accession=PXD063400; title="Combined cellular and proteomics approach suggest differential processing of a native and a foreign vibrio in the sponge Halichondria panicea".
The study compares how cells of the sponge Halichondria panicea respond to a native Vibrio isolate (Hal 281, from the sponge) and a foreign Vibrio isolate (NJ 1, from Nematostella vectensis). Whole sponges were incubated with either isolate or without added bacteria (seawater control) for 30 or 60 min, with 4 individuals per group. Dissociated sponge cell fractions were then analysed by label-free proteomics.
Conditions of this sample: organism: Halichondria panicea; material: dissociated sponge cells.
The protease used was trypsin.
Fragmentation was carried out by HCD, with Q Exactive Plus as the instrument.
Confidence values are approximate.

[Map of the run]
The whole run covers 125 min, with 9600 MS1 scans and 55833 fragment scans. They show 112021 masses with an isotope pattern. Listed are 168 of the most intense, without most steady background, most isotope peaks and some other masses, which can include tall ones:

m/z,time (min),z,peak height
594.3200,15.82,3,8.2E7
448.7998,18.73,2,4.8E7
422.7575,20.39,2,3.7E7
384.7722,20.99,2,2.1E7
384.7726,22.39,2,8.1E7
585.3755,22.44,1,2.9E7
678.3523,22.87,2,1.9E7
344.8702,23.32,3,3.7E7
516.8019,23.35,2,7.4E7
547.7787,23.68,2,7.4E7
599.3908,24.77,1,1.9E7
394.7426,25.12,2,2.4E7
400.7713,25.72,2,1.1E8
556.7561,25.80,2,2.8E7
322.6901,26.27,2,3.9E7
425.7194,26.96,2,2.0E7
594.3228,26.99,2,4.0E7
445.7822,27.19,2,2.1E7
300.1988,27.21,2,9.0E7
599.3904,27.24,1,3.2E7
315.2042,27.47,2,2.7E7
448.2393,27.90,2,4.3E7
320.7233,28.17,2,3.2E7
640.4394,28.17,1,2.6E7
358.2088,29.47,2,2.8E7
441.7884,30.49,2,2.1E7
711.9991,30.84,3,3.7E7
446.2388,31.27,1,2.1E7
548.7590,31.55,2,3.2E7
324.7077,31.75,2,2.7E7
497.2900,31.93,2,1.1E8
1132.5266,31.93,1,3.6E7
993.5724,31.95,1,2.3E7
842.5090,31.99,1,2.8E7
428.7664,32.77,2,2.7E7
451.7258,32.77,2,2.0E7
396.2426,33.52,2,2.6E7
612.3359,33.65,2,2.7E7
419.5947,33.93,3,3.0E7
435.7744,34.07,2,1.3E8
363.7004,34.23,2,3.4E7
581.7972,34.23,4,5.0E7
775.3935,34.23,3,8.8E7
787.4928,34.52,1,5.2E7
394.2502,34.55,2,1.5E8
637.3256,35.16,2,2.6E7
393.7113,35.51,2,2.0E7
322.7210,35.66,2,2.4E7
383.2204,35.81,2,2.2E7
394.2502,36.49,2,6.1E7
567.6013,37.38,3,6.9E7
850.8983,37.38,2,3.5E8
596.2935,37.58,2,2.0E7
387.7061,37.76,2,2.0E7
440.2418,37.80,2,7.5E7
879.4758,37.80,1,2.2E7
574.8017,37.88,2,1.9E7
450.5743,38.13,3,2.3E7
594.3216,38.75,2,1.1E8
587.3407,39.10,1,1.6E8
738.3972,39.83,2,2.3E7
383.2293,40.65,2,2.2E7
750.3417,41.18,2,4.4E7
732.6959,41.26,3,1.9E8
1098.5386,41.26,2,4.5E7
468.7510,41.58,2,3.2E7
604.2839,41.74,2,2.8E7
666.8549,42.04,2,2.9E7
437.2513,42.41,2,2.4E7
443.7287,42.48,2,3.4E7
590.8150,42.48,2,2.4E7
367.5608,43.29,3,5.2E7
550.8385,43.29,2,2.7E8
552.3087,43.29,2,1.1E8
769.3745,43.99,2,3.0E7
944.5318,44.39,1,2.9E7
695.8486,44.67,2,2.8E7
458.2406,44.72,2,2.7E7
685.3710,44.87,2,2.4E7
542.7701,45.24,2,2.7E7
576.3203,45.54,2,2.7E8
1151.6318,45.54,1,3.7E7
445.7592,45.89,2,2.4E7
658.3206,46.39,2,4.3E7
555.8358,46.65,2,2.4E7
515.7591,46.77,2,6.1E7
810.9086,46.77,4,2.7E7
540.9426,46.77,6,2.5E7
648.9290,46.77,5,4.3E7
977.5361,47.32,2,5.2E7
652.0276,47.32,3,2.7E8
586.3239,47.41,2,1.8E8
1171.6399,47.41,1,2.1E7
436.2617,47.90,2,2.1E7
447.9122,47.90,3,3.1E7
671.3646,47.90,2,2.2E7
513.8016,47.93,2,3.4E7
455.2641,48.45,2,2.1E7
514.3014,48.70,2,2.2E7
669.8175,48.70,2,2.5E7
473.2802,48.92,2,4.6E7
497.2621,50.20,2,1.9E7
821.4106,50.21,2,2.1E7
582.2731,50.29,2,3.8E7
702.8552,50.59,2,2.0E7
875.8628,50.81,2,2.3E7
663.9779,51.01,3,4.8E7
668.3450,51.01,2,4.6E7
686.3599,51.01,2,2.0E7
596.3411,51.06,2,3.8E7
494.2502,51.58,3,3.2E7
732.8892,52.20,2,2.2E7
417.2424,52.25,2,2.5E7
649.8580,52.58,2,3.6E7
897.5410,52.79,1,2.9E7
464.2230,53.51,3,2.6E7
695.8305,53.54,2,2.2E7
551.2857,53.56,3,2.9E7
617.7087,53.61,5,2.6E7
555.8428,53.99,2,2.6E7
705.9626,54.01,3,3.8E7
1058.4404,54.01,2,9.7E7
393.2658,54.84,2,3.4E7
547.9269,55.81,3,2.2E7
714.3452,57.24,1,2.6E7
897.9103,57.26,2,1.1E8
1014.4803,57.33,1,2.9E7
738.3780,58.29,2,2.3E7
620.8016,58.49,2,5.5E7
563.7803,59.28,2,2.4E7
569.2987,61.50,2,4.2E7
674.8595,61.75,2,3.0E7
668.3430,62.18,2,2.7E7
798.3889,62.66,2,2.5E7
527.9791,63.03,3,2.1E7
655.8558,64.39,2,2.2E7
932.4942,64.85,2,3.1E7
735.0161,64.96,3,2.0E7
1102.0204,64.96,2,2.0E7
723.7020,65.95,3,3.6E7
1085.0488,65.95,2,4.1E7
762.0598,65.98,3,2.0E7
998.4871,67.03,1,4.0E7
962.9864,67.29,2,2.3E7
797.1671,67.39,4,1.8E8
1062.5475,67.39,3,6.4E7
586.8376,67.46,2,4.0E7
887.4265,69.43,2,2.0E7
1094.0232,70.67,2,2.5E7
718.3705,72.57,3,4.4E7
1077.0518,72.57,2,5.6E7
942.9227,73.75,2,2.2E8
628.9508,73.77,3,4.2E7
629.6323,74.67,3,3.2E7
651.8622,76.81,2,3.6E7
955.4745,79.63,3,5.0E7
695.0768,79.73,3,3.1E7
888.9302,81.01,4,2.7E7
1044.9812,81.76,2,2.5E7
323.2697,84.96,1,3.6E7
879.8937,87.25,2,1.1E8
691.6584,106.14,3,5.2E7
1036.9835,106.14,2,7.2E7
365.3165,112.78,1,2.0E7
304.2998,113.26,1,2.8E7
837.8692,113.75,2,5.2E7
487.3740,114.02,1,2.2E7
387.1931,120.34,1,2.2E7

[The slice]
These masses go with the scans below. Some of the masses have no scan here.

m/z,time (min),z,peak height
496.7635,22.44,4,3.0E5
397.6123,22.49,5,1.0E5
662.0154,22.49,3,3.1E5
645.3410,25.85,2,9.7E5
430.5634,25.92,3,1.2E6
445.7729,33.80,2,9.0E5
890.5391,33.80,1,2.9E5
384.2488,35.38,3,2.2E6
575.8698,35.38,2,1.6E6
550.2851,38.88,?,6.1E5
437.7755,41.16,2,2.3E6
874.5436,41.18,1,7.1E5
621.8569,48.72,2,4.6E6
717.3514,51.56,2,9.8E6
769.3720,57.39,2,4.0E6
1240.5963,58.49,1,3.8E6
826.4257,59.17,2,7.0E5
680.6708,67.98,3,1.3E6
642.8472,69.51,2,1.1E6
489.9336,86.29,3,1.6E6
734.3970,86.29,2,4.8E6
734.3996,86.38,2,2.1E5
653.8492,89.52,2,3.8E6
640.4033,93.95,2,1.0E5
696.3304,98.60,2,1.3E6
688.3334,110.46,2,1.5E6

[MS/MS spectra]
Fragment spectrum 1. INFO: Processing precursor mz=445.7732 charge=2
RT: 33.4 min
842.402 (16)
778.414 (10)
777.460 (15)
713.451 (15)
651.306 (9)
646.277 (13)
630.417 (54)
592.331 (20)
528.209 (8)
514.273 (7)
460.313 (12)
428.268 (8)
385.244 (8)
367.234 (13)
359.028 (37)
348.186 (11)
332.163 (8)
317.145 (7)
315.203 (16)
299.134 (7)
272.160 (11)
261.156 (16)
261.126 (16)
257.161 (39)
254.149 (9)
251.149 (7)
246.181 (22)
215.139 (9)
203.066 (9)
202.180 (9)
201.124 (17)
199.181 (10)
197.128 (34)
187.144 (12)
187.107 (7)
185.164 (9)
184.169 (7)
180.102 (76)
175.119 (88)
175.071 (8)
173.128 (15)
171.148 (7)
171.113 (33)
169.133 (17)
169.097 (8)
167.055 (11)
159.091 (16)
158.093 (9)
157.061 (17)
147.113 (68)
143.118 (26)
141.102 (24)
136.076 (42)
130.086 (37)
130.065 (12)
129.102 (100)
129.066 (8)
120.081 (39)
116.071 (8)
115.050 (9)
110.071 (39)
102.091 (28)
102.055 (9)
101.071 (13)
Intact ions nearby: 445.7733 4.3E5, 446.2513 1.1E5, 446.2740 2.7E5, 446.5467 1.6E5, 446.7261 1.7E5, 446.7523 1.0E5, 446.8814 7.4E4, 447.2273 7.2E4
Possible identities:
1. LM[+15.9949]AVTIVK (99%)
Ion assignments:
mz,ion
129.102,y1-H2O
130.086,y1-NH3
147.113,y1
197.128,b2-CH4SO
246.181,y2
261.126,b2
332.163,b3
367.234,b4-CH4SO
460.313,y4
514.273,b5-H2O
630.417,y6
713.451,y7-CH4SO
777.460,y7

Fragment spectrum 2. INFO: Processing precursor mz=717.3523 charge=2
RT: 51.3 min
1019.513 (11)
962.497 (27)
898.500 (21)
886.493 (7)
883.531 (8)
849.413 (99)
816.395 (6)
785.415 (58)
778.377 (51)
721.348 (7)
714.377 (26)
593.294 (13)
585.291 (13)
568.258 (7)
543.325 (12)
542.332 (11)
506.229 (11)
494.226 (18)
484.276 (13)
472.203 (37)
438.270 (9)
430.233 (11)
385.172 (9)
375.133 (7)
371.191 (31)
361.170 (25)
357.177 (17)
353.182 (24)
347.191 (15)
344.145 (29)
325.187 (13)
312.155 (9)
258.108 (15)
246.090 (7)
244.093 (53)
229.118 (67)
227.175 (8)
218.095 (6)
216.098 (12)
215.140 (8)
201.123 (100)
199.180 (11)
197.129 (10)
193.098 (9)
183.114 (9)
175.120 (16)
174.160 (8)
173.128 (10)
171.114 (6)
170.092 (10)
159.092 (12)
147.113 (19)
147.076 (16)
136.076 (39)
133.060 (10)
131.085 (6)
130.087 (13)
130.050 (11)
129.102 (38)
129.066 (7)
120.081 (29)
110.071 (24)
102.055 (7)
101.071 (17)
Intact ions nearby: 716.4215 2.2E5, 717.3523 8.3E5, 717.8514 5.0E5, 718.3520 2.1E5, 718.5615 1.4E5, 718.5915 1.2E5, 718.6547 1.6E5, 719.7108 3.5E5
Possible identities:
1. DLDQIAGQVMSEK (99%)
Ion assignments:
mz,ion
101.071,imm(Q)
102.055,imm(E)
129.102,y1-H2O
130.087,y1-NH3
147.113,y1
201.123,a2
229.118,b2
344.145,b3
357.177,internal LDQ
472.203,b4
494.226,y4
568.258,b5-NH3
585.291,b5
593.294,y5
721.348,y6
778.377,y7
849.413,y8
962.497,y9

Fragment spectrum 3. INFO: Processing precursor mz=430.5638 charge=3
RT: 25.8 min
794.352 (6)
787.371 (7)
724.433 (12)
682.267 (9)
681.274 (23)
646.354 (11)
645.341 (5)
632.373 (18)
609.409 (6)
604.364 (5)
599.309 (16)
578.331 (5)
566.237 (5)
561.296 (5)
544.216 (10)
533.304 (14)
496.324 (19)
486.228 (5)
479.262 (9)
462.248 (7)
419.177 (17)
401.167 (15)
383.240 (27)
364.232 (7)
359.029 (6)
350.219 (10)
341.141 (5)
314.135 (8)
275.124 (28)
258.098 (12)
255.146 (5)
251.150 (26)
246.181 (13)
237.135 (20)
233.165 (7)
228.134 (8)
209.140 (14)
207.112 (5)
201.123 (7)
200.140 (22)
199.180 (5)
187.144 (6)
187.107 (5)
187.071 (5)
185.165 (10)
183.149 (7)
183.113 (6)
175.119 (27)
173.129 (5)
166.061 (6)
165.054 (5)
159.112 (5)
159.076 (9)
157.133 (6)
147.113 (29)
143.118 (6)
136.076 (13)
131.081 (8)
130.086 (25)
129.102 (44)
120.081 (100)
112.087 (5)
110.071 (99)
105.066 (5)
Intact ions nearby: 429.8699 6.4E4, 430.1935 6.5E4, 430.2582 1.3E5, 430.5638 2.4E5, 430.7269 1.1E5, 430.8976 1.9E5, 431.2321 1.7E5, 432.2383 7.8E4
Possible identities:
1. HHGSFDIIHVK (99%)
Ion assignments:
mz,ion
110.071,imm(H)
120.081,imm(F)
129.102,y1-H2O
130.086,y1-NH3
147.113,y1
209.140,internal HV-CO
237.135,internal HV
246.181,y2
251.150,internal IH
275.124,b2
314.135,b3-H2O
341.141,b6^2
350.219,internal IHV
364.232,internal IIH
383.240,y3
401.167,b4-H2O
419.177,b4
479.262,internal DIIH
496.324,y4
609.409,y5
645.341,precursor^2
681.274,b6
724.433,y6
794.352,b7

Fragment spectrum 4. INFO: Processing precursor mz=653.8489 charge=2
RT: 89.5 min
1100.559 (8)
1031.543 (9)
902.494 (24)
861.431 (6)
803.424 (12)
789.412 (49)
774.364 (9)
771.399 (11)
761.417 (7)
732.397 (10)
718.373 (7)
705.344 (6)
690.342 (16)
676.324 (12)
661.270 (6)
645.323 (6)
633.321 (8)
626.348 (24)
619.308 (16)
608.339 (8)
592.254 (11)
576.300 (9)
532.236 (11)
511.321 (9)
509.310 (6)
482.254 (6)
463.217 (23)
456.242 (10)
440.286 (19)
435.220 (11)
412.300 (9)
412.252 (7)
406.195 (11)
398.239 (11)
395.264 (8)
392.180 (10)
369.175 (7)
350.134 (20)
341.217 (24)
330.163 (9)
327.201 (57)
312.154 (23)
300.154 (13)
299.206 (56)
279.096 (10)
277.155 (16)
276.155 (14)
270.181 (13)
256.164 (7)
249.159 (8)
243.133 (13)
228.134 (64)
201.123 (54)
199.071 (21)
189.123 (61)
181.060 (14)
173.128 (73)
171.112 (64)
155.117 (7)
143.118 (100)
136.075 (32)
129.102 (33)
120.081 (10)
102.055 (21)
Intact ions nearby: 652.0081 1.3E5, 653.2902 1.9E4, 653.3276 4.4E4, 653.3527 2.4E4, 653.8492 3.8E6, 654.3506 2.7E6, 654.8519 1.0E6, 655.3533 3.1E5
Possible identities:
1. AVGVIADYLESLG (99%)
Ion assignments:
mz,ion
102.055,imm(E)
136.075,imm(Y)
143.118,a2
171.112,b2
173.128,internal SL-CO
189.123,y2
201.123,internal SL
228.134,b3
243.133,internal LE
249.159,internal YL-CO
256.164,internal VGV
270.181,internal GVI
276.155,y3
277.155,internal YL
279.096,internal DY
299.206,a4
300.154,internal IAD
312.154,internal LES-H2O
327.201,b4
330.163,internal LES
341.217,internal GVIA
350.134,internal ADY
392.180,internal DYL
406.195,internal YLE
440.286,b5
463.217,internal IADY
511.321,b6
608.339,b7-H2O
626.348,b7
761.417,a8
771.399,b8-H2O
789.412,b8
902.494,b9
1031.543,b10
1100.559,b11-H2O

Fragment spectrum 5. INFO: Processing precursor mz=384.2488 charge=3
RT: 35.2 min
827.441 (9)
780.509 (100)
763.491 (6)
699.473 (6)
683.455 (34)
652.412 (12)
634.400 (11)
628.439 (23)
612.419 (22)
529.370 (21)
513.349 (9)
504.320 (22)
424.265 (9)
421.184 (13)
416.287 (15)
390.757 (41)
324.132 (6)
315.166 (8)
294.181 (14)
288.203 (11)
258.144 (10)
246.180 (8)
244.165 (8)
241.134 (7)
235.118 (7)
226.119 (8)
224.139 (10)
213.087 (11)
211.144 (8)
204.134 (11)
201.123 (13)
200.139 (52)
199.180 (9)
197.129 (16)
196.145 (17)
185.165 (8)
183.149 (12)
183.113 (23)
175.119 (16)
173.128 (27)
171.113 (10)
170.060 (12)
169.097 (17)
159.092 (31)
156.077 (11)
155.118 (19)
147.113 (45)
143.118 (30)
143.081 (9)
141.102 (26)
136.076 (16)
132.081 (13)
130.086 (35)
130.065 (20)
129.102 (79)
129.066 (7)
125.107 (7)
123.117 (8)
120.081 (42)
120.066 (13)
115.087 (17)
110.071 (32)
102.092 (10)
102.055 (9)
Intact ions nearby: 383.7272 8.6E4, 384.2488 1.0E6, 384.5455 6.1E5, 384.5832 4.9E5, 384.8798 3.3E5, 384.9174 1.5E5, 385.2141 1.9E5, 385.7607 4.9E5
Possible identities:
1. LSGLPAVRPIK (99%)
Ion assignments:
mz,ion
129.102,y1-H2O
130.086,y1-NH3
147.113,y1
173.128,a2
183.113,b2-H2O
201.123,b2
258.144,b3
390.757,y7^2
424.265,internal PAVR
513.349,y4
612.419,y5
634.400,internal PAVRPI
683.455,y6
780.509,y7

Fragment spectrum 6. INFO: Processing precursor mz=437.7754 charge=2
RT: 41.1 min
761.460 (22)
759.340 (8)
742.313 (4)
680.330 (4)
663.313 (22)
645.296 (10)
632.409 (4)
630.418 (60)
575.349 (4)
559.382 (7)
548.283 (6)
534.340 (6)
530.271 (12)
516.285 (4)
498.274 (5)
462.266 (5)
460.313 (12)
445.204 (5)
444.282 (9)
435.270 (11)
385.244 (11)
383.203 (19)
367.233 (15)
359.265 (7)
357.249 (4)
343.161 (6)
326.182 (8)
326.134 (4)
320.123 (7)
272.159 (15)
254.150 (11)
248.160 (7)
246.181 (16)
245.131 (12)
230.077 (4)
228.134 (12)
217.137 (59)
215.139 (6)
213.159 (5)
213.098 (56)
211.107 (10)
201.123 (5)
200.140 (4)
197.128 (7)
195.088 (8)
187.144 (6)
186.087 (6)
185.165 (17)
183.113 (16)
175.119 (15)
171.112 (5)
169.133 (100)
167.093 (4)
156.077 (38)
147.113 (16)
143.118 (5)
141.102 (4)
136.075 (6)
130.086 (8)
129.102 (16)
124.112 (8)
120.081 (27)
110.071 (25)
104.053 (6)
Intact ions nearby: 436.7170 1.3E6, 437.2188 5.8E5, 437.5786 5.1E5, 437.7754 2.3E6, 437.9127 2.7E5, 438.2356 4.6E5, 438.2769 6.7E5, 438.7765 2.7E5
Compared with scan 1, this peptide measures about 16.00 Da lighter. Recurring here: scan 1's y1, y2, y4 and y6. Shifted by that mass: scan 1's b2 to 245.131, y7 to 761.460.
Possible identities:
1. LMAVTIVK (99%)
Ion assignments:
mz,ion
104.053,imm(M)
129.102,y1-H2O
130.086,y1-NH3
147.113,y1
217.137,a2
245.131,b2
246.181,y2
254.150,internal AVT-H2O
272.159,internal AVT
359.265,y3
385.244,internal AVTI
460.313,y4
498.274,b5-H2O
516.285,b5
559.382,y5
630.418,y6
761.460,y7

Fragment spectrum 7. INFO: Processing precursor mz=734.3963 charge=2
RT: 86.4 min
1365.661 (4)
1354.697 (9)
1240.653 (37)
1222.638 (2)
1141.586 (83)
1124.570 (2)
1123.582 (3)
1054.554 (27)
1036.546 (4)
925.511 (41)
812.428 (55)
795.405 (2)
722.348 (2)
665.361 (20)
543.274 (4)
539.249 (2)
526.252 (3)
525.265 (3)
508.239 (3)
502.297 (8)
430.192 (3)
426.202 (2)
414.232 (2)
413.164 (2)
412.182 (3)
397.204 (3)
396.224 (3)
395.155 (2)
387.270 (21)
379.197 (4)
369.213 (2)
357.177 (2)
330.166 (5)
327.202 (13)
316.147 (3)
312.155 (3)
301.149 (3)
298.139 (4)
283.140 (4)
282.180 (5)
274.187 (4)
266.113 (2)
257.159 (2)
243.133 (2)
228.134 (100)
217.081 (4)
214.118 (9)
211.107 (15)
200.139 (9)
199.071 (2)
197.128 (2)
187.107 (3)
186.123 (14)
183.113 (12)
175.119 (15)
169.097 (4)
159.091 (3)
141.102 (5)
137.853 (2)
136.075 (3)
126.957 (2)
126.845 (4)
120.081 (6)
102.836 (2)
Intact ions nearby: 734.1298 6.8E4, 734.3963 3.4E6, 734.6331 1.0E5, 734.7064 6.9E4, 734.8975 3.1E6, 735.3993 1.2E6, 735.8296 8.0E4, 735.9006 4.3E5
Possible identities:
1. INVSEIFYDLVR (99%)
Ion assignments:
mz,ion
120.081,imm(F)
136.075,imm(Y)
169.097,internal VS-H2O
175.119,y1
186.123,internal NV-CO
187.107,internal VS
199.071,internal SE-H2O
200.139,a2
211.107,b2-NH3
214.118,internal NV
217.081,internal SE
228.134,b2
243.133,internal EI
257.159,y2-NH3
274.187,y2
283.140,internal NVS-H2O
298.139,internal VSE-H2O
301.149,internal NVS
312.155,internal SEI-H2O
316.147,internal VSE
327.202,b3
330.166,internal SEI
387.270,y3
396.224,b4-H2O
397.204,b4-NH3
414.232,b4
430.192,internal NVSE
502.297,y4
525.265,b5-H2O
526.252,b5-NH3
539.249,internal IFYD
543.274,b5
665.361,y5
795.405,y6-NH3
812.428,y6
925.511,y7
1036.546,y8-H2O
1054.554,y8
1123.582,y9-H2O
1141.586,y9
1222.638,y10-H2O
1240.653,y10
1354.697,y11

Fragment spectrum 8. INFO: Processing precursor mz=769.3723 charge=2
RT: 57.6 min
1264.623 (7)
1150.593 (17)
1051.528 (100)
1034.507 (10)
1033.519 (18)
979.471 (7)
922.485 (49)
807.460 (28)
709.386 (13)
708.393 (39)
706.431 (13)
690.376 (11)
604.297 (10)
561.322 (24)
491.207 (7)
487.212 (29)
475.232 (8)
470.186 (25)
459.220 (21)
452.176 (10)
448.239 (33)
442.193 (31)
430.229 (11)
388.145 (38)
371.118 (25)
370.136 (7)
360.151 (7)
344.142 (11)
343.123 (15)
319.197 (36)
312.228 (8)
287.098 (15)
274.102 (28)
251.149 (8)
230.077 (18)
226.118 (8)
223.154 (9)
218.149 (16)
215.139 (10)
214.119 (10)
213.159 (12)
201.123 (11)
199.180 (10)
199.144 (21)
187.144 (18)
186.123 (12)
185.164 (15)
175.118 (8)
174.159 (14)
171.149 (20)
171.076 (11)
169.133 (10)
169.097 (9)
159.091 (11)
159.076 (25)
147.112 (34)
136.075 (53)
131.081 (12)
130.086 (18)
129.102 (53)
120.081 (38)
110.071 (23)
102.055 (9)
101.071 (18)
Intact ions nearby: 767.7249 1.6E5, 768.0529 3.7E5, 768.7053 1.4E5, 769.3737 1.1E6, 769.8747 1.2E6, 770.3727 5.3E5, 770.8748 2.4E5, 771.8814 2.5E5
Possible identities:
1. TGDNVEDVFIETAK (99%)
Ion assignments:
mz,ion
102.055,imm(E)
120.081,imm(F)
129.102,y1-H2O
130.086,y1-NH3
131.081,a2
147.112,y1
159.076,b2
186.123,internal NV-CO
201.123,y2-NH3
214.119,internal NV
218.149,y2
230.077,internal DN
274.102,b3
287.098,internal GDN
319.197,y3
344.142,internal VED
360.151,a4
370.136,b4-H2O
371.118,b4-NH3
388.145,b4
430.229,y4-H2O
448.239,y4
459.220,a5
470.186,b5-NH3
487.212,b5
561.322,y5
690.376,y6-H2O
708.393,y6
807.460,y7
922.485,y8
1033.519,y9-H2O
1034.507,y9-NH3
1051.528,y9
1150.593,y10

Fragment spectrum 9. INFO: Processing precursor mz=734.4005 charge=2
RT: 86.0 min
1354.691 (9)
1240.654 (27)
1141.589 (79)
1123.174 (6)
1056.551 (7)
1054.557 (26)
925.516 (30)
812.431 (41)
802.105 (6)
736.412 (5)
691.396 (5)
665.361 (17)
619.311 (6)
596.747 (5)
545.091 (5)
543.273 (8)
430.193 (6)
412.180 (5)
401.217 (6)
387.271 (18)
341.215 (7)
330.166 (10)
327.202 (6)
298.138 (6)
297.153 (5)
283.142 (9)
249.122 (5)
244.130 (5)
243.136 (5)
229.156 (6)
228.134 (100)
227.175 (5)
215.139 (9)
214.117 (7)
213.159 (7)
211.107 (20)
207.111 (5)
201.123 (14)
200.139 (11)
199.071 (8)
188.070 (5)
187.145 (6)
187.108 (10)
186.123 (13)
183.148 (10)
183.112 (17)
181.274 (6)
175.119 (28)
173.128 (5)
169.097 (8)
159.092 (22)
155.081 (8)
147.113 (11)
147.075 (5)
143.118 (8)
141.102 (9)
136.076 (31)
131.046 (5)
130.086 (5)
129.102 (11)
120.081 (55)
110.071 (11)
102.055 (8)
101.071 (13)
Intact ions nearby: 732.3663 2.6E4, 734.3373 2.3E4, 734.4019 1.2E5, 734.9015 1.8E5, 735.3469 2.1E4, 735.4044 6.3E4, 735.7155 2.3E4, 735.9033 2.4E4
Same precursor as scan 7 and at about the same time. The peaks in common include scan 7's y3, y5, y6, y7, y8, y9, y10 and y11.
Possible identities:
1. INVSEIFYDLVR (90%)
Ion assignments:
mz,ion
102.055,imm(E)
120.081,imm(F)
136.076,imm(Y)
169.097,internal VS-H2O
175.119,y1
186.123,internal NV-CO
187.108,internal VS
200.139,a2
211.107,b2-NH3
213.159,internal LV
214.117,internal NV
215.139,internal EI-CO
228.134,b2
243.136,internal EI
327.202,b3
330.166,internal SEI
387.271,y3
430.193,internal NVSE
543.273,b5
665.361,y5
812.431,y6
925.516,y7
1054.557,y8
1141.589,y9
1240.654,y10
1354.691,y11

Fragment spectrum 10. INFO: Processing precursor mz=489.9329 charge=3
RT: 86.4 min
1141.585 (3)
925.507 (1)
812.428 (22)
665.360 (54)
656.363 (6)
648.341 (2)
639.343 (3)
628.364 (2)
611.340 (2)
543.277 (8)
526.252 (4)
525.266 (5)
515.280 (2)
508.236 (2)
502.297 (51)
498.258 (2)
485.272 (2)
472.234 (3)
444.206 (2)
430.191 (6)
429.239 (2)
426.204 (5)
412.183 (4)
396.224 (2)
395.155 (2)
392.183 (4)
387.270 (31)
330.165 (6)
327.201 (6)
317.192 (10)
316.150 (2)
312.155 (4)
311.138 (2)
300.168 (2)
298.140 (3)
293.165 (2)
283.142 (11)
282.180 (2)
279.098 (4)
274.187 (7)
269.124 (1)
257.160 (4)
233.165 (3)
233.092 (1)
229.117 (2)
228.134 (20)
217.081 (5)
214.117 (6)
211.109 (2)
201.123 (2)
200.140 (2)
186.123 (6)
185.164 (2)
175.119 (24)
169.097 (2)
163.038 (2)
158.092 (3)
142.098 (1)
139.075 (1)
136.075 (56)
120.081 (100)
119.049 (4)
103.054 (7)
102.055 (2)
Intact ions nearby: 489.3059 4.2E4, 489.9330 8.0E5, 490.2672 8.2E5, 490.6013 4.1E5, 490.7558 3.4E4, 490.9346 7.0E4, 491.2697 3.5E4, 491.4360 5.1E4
The same neutral mass as scan 7, at another charge and at about the same time. Shared peaks include that scan's y1, y2, y3, y4, y5, y6, y7 and y9.
Possible identities:
1. INVSEIFYDLVR (99%)
Ion assignments:
mz,ion
102.055,imm(E)
120.081,imm(F)
136.075,imm(Y)
158.092,y1-NH3
175.119,y1
186.123,internal NV-CO
200.140,a2
201.123,internal DL-CO
211.109,b2-NH3
214.117,internal NV
217.081,internal SE
228.134,b2
229.117,internal DL
257.160,y2-NH3
274.187,y2
279.098,internal YD
283.142,internal FY-CO
298.140,internal VSE-H2O
311.138,internal FY
312.155,internal SEI-H2O
316.150,internal VSE
327.201,b3
330.165,internal SEI
387.270,y3
392.183,internal YDL
396.224,b4-H2O
430.191,internal NVSE
485.272,y4-NH3
502.297,y4
515.280,a5
525.266,b5-H2O
526.252,b5-NH3
543.277,b5
628.364,a6
656.363,b6
665.360,y5
812.428,y6
925.507,y7
1141.585,y9

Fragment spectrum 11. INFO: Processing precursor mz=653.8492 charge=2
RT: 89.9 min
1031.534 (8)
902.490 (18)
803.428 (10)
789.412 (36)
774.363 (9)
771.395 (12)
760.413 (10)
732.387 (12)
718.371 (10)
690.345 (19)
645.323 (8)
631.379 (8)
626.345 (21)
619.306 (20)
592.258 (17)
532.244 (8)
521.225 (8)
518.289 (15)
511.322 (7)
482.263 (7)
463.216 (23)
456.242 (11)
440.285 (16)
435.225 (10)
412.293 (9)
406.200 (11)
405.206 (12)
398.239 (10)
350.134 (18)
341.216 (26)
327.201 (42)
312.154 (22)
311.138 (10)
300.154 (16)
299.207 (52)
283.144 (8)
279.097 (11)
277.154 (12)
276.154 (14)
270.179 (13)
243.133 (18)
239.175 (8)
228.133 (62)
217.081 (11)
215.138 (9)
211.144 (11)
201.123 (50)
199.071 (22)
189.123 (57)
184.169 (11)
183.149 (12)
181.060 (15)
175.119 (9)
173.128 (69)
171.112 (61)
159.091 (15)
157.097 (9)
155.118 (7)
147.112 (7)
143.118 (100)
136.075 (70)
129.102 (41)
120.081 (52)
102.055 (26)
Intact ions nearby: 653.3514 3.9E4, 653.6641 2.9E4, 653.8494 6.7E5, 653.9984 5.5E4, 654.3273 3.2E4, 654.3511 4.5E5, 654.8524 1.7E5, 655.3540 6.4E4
Same precursor as scan 4 and at about the same time. Recurring here: that scan's b5, b6, b7, b8, b9, b10, y2 and y3.
Possible identities:
1. AVGVIADYLESLG (99%)
Ion assignments:
mz,ion
102.055,imm(E)
129.102,internal VG-CO
136.075,imm(Y)
143.118,a2
157.097,internal VG
171.112,b2
173.128,internal SL-CO
189.123,y2
199.071,internal ES-H2O
201.123,internal SL
215.138,internal LE-CO
217.081,internal ES
228.133,b3
243.133,internal LE
270.179,internal GVI
276.154,y3
277.154,internal YL
279.097,internal DY
299.207,a4
300.154,internal IAD
327.201,b4
341.216,internal GVIA
350.134,internal ADY
412.293,a5
440.285,b5
463.216,internal IADY
511.322,b6
521.225,internal DYLE
626.345,b7
771.395,b8-H2O
789.412,b8
902.490,b9
1031.534,b10

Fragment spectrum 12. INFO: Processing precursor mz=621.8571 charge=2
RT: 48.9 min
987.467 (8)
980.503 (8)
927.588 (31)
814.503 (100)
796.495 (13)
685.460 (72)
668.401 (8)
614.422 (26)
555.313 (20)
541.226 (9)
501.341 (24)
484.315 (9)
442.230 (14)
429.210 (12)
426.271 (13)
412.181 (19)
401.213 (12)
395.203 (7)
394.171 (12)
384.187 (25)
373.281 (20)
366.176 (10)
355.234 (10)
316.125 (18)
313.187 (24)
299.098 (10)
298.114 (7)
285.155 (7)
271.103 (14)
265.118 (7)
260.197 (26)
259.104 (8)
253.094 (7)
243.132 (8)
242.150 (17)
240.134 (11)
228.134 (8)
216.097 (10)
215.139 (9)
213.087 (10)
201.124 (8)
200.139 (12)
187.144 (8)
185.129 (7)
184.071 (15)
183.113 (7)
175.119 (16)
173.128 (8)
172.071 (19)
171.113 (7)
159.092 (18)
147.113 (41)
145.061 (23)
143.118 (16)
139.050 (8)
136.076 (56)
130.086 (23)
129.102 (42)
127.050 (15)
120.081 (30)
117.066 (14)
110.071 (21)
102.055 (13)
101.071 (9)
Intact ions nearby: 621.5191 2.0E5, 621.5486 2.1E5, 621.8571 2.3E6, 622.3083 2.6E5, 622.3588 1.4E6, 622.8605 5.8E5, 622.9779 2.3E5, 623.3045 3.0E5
Possible identities: no reliable match

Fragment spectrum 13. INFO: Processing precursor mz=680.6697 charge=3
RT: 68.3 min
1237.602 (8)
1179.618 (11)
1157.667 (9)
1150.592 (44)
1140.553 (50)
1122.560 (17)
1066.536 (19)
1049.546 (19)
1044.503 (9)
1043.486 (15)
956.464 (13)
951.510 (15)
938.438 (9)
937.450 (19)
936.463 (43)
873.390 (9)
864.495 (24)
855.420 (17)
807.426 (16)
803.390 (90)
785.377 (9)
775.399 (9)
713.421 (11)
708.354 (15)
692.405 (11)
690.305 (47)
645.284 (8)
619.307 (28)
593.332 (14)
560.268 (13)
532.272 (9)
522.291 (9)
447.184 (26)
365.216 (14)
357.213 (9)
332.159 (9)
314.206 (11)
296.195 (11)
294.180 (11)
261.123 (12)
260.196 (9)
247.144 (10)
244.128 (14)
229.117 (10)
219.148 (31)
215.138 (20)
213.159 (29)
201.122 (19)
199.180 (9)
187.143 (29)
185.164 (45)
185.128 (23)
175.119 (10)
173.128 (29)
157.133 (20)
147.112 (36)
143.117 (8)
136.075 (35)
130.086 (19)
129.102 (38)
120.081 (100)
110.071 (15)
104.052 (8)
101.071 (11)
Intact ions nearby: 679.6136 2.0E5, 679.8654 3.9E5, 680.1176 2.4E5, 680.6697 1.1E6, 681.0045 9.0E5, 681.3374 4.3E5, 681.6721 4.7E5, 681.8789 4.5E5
Possible identities: unknown

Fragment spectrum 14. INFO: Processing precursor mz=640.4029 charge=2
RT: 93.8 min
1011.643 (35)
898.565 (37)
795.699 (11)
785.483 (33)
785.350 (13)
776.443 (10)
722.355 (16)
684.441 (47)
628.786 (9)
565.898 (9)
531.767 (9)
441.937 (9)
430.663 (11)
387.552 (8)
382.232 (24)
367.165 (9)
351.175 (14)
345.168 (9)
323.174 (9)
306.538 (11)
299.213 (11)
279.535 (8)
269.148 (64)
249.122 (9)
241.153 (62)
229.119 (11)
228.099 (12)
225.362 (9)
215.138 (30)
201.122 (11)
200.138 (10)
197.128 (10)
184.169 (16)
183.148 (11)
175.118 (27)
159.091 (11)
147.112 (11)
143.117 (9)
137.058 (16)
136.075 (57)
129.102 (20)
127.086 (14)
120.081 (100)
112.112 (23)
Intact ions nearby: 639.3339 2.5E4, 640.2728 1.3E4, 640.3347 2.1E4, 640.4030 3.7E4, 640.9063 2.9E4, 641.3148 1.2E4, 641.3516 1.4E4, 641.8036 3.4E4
Possible identities: unidentified

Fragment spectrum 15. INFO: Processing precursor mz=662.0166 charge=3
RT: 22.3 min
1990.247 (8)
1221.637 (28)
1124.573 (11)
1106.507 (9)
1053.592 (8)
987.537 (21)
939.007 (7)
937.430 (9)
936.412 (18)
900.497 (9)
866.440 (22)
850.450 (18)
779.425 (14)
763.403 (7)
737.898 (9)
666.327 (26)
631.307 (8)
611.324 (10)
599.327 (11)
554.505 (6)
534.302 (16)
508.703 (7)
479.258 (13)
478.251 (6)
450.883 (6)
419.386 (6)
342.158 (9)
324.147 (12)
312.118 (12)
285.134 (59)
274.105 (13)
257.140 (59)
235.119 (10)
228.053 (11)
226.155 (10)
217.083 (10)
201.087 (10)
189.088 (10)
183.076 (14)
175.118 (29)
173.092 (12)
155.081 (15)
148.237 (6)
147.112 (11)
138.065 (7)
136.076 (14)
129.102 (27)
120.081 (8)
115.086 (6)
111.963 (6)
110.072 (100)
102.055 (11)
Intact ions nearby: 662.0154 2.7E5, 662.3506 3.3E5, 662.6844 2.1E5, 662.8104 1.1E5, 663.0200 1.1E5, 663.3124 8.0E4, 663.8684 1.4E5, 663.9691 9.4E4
Possible identities:
1. HFGPAPGVPHSHTKPYVR (90%)
Ion assignments:
mz,ion
110.072,imm(H)
120.081,imm(F)
136.076,imm(Y)
155.081,internal GP
175.118,y1
226.155,internal KP
235.119,internal PH
257.140,a2
285.134,b2
324.147,b3-H2O
342.158,b3
534.302,y4
611.324,y10^2
737.898,y13^2
850.450,y16^2
900.497,y7
987.537,y8
1221.637,y10

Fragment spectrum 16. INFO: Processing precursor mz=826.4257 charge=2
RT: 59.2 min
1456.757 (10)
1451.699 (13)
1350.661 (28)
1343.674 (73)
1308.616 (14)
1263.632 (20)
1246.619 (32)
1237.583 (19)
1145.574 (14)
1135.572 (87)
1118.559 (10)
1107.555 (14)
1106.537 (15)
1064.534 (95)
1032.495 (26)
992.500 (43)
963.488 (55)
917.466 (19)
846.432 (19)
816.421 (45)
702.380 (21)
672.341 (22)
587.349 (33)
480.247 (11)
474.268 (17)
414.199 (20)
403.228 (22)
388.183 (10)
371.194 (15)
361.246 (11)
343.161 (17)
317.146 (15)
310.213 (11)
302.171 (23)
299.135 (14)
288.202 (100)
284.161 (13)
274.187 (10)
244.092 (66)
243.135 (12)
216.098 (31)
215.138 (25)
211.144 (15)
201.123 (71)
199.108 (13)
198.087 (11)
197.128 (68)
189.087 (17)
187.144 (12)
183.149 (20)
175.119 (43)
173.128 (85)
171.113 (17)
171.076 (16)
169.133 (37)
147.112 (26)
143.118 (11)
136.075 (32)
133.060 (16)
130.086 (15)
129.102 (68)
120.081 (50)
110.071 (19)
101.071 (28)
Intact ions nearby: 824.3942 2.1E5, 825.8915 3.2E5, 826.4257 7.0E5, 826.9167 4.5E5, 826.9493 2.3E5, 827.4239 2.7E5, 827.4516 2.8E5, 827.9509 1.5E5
Possible identities:
1. SITSQATFNDLADLR (90%)
Ion assignments:
mz,ion
101.071,imm(Q)
120.081,imm(F)
171.076,internal TS-H2O
173.128,a2
175.119,y1
187.144,internal IT-CO
189.087,internal TS
197.128,internal IT-H2O
198.087,internal SQ-H2O
201.123,b2
215.138,internal IT
216.098,internal SQ
284.161,b3-H2O
288.202,y2
299.135,internal TSQ-H2O
302.171,b3
317.146,internal TSQ
343.161,internal NDL
371.194,b4-H2O
388.183,internal TSQA
403.228,y3
414.199,internal NDLA
474.268,y4
587.349,y5
702.380,y6
816.421,y7
963.488,y8
1064.534,y9
1135.572,y10
1263.632,y11
1350.661,y12
1451.699,y13

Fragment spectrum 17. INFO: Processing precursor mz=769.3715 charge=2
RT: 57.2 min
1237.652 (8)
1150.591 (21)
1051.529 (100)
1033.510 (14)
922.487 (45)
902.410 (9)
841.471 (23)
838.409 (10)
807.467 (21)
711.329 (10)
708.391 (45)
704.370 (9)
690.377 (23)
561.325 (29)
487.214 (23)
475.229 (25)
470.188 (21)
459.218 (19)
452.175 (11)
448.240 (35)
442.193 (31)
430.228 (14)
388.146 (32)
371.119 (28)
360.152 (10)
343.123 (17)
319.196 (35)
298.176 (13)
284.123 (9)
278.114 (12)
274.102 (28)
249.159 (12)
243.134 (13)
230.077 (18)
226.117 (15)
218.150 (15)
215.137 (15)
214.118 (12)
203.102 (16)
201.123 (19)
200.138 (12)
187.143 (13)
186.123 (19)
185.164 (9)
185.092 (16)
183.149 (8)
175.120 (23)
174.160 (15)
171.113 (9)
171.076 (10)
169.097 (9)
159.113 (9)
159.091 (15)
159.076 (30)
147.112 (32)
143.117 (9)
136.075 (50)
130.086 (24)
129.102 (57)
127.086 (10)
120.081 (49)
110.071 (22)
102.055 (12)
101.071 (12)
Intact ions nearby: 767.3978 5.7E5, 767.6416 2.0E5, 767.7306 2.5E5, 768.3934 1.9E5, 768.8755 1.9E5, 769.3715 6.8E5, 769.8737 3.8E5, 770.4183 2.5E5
Same precursor as scan 8 and at about the same time. The peaks in common include that scan's y3, y4, y5, y6, y7, y8, y9 and y10.
Possible identities:
1. TGDNVEDVFIETAK (99%)
Ion assignments:
mz,ion
102.055,imm(E)
120.081,imm(F)
129.102,y1-H2O
130.086,y1-NH3
147.112,y1
159.076,b2
186.123,internal NV-CO
200.138,y2-H2O
201.123,y2-NH3
214.118,internal NV
215.137,internal IE-CO
218.150,y2
230.077,internal DN
243.134,internal IE
274.102,b3
319.196,y3
360.152,a4
371.119,b4-NH3
388.146,b4
430.228,y4-H2O
448.240,y4
459.218,a5
470.188,b5-NH3
487.214,b5
561.325,y5
690.377,y6-H2O
708.391,y6
807.467,y7
922.487,y8
1033.510,y9-H2O
1051.529,y9
1150.591,y10

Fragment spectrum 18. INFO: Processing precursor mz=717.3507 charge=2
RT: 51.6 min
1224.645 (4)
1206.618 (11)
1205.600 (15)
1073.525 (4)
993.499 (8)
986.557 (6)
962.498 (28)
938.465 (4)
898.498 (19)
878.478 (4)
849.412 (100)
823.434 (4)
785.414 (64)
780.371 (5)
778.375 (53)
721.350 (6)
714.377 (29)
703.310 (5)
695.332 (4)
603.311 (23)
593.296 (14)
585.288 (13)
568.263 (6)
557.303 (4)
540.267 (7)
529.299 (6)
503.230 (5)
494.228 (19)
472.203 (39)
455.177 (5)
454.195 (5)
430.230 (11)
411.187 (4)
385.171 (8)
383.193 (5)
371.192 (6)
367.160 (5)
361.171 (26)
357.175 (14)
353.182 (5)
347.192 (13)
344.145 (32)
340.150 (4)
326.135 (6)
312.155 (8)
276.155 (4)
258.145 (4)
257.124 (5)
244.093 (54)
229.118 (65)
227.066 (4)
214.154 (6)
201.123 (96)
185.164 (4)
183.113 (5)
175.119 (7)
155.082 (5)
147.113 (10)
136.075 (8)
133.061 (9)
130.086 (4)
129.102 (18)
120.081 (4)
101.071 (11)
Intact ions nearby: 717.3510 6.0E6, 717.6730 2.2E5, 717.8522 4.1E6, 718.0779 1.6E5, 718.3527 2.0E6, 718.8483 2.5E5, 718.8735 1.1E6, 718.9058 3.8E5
The same precursor as scan 2 and at about the same time. The peaks in common include scan 2's b5, y1, y4, y5, y6, y7, y8 and y9.
Possible identities:
1. DLDQIAGQVMSEK (99%)
Ion assignments:
mz,ion
101.071,imm(Q)
129.102,y1-H2O
130.086,y1-NH3
147.113,y1
201.123,a2
229.118,b2
244.093,internal DQ
257.124,internal AGQ
258.145,y2-H2O
276.155,y2
326.135,b3-H2O
344.145,b3
357.175,internal LDQ
454.195,b4-H2O
455.177,b4-NH3
472.203,b4
494.228,y4
568.263,b5-NH3
585.288,b5
593.296,y5
695.332,b7-H2O
721.350,y6
778.375,y7
849.412,y8
962.498,y9
1073.525,y10-NH3

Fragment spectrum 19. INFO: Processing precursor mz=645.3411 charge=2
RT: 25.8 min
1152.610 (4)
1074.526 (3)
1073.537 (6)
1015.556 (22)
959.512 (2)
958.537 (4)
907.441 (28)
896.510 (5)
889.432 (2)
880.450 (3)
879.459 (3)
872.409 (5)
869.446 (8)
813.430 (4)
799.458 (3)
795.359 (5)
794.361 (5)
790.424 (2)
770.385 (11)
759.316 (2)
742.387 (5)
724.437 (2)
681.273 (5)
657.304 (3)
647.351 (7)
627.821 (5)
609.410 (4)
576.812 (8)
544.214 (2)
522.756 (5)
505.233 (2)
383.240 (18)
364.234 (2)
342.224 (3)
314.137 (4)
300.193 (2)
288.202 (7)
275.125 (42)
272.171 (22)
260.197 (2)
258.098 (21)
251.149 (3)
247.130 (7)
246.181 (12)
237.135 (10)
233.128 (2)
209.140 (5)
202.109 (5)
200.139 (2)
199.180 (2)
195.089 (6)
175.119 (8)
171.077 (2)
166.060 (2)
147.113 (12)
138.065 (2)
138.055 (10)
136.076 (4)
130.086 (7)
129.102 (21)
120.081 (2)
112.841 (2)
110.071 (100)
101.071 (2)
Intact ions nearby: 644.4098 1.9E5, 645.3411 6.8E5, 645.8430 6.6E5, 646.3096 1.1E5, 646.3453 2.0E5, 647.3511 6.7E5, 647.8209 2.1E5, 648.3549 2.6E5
The same neutral mass as scan 3, in a different charge state and at about the same time. Recurring here: that scan's b2, b6, b7, y1, y2, y3, y5 and y6.
Possible identities:
1. HHGSFDIIHVK (99%)
Ion assignments:
mz,ion
110.071,imm(H)
120.081,imm(F)
129.102,y1-H2O
130.086,y1-NH3
147.113,y1
195.089,internal HG
209.140,internal HV-CO
237.135,internal HV
246.181,y2
247.130,a2
251.149,internal IH
275.125,b2
314.137,b3-H2O
364.234,internal IIH
383.240,y3
522.756,b9^2
576.812,y10^2
609.410,y5
681.273,b6
724.437,y6
794.361,b7
795.359,b7 isotope
889.432,b8-H2O
907.441,b8
958.537,y8
1015.556,y9
1152.610,y10

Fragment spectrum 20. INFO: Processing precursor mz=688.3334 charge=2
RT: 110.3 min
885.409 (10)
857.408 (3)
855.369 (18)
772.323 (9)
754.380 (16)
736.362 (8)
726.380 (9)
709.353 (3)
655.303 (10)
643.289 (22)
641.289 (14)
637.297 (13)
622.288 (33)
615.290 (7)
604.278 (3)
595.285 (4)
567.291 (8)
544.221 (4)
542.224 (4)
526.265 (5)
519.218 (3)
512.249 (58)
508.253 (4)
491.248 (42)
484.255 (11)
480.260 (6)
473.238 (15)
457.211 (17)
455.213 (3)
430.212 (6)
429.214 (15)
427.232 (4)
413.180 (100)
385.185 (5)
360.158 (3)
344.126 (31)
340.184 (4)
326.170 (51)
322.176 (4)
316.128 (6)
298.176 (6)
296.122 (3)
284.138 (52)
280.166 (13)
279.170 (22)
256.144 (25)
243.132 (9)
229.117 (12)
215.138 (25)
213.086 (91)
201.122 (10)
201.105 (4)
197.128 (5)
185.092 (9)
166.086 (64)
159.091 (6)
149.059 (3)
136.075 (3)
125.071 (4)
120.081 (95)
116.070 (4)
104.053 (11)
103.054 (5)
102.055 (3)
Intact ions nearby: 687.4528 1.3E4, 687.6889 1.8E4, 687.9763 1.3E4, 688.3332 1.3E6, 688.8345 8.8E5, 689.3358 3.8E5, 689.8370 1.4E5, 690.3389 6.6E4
Possible identities:
1. ELPWEVMPDLF (99%)
Ion assignments:
mz,ion
102.055,a1
104.053,imm(M)
120.081,imm(F)
159.091,imm(W)
166.086,y1
215.138,a2
243.132,b2
279.170,y2
322.176,b3-H2O
326.170,internal PDL
340.184,b3
344.126,internal MPD
360.158,internal EVM
413.180,internal PWE
457.211,internal EVMP
473.238,y4-H2O
491.248,y4
508.253,b4-H2O
512.249,internal PWEV
526.265,b4
604.278,y5-H2O
622.288,y5
637.297,b5-H2O
643.289,internal PWEVM
655.303,b5
726.380,a6
736.362,b6-H2O
754.380,b6
885.409,b7

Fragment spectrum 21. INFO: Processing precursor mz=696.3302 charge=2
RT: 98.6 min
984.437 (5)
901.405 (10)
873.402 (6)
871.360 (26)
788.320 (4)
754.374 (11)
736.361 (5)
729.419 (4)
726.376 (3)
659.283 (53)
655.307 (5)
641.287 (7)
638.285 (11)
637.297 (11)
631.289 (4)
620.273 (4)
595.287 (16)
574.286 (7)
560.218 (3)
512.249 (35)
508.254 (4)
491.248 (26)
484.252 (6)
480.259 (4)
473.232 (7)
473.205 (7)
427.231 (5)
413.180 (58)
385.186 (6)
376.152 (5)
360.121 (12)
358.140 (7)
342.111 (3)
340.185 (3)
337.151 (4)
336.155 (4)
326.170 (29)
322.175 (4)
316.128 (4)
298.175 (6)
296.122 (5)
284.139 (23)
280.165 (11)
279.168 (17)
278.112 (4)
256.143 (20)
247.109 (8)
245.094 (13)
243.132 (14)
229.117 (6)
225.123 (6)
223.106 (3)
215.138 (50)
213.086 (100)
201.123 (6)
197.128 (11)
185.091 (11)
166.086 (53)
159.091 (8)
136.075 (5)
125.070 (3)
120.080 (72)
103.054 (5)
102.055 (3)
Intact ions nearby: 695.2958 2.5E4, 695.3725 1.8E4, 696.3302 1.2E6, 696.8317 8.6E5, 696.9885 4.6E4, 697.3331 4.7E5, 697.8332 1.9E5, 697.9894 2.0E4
Compared with scan 20, the neutral mass is about 15.99 Da heavier. Recurring here: scan 20's b2, b3, b5, b6, y1, y2 and y4. Moved by the same mass: scan 20's b7 to 901.405, y5 to 638.285.
Possible identities:
1. ELPWEVM[+15.9949]PDLF (99%)
Ion assignments:
mz,ion
102.055,a1
120.080,imm(F)
159.091,imm(W)
166.086,y1
215.138,a2
225.123,b2-H2O
243.132,b2
279.168,y2
322.175,b3-H2O
326.170,internal PDL
340.185,b3
358.140,internal EVM[+15.9949]-H2O
360.121,internal M[+15.9949]PD
376.152,internal EVM[+15.9949]
413.180,internal PWE
473.205,internal EVM[+15.9949]P
473.232,y4-H2O
491.248,y4
508.254,b4-H2O
512.249,internal PWEV
574.286,y5-CH4SO
620.273,y5-H2O
637.297,b5-H2O
638.285,y5
655.307,b5
659.283,internal PWEVM[+15.9949]
726.376,a6
736.361,b6-H2O
754.374,b6
901.405,b7

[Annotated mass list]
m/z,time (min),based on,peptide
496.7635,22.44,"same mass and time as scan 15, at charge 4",HFGPAPGVPHSHTKPYVR
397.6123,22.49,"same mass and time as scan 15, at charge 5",HFGPAPGVPHSHTKPYVR
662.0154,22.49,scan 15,HFGPAPGVPHSHTKPYVR
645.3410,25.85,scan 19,HHGSFDIIHVK
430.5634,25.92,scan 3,HHGSFDIIHVK
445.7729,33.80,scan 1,LM[+15.9949]AVTIVK
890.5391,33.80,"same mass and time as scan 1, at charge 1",LM[+15.9949]AVTIVK
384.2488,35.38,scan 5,LSGLPAVRPIK
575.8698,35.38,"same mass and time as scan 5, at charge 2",LSGLPAVRPIK
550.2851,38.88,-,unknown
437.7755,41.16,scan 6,LMAVTIVK
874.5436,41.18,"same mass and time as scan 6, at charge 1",LMAVTIVK
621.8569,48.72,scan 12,unknown
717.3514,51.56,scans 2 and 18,DLDQIAGQVMSEK
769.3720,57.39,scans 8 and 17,TGDNVEDVFIETAK
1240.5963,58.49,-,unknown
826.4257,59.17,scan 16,SITSQATFNDLADLR
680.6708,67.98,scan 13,unknown
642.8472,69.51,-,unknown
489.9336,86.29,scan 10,INVSEIFYDLVR
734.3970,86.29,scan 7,INVSEIFYDLVR
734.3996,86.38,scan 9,INVSEIFYDLVR
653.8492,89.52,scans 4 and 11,AVGVIADYLESLG
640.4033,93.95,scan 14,unknown
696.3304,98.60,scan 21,ELPWEVM[+15.9949]PDLF
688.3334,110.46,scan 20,ELPWEVMPDLF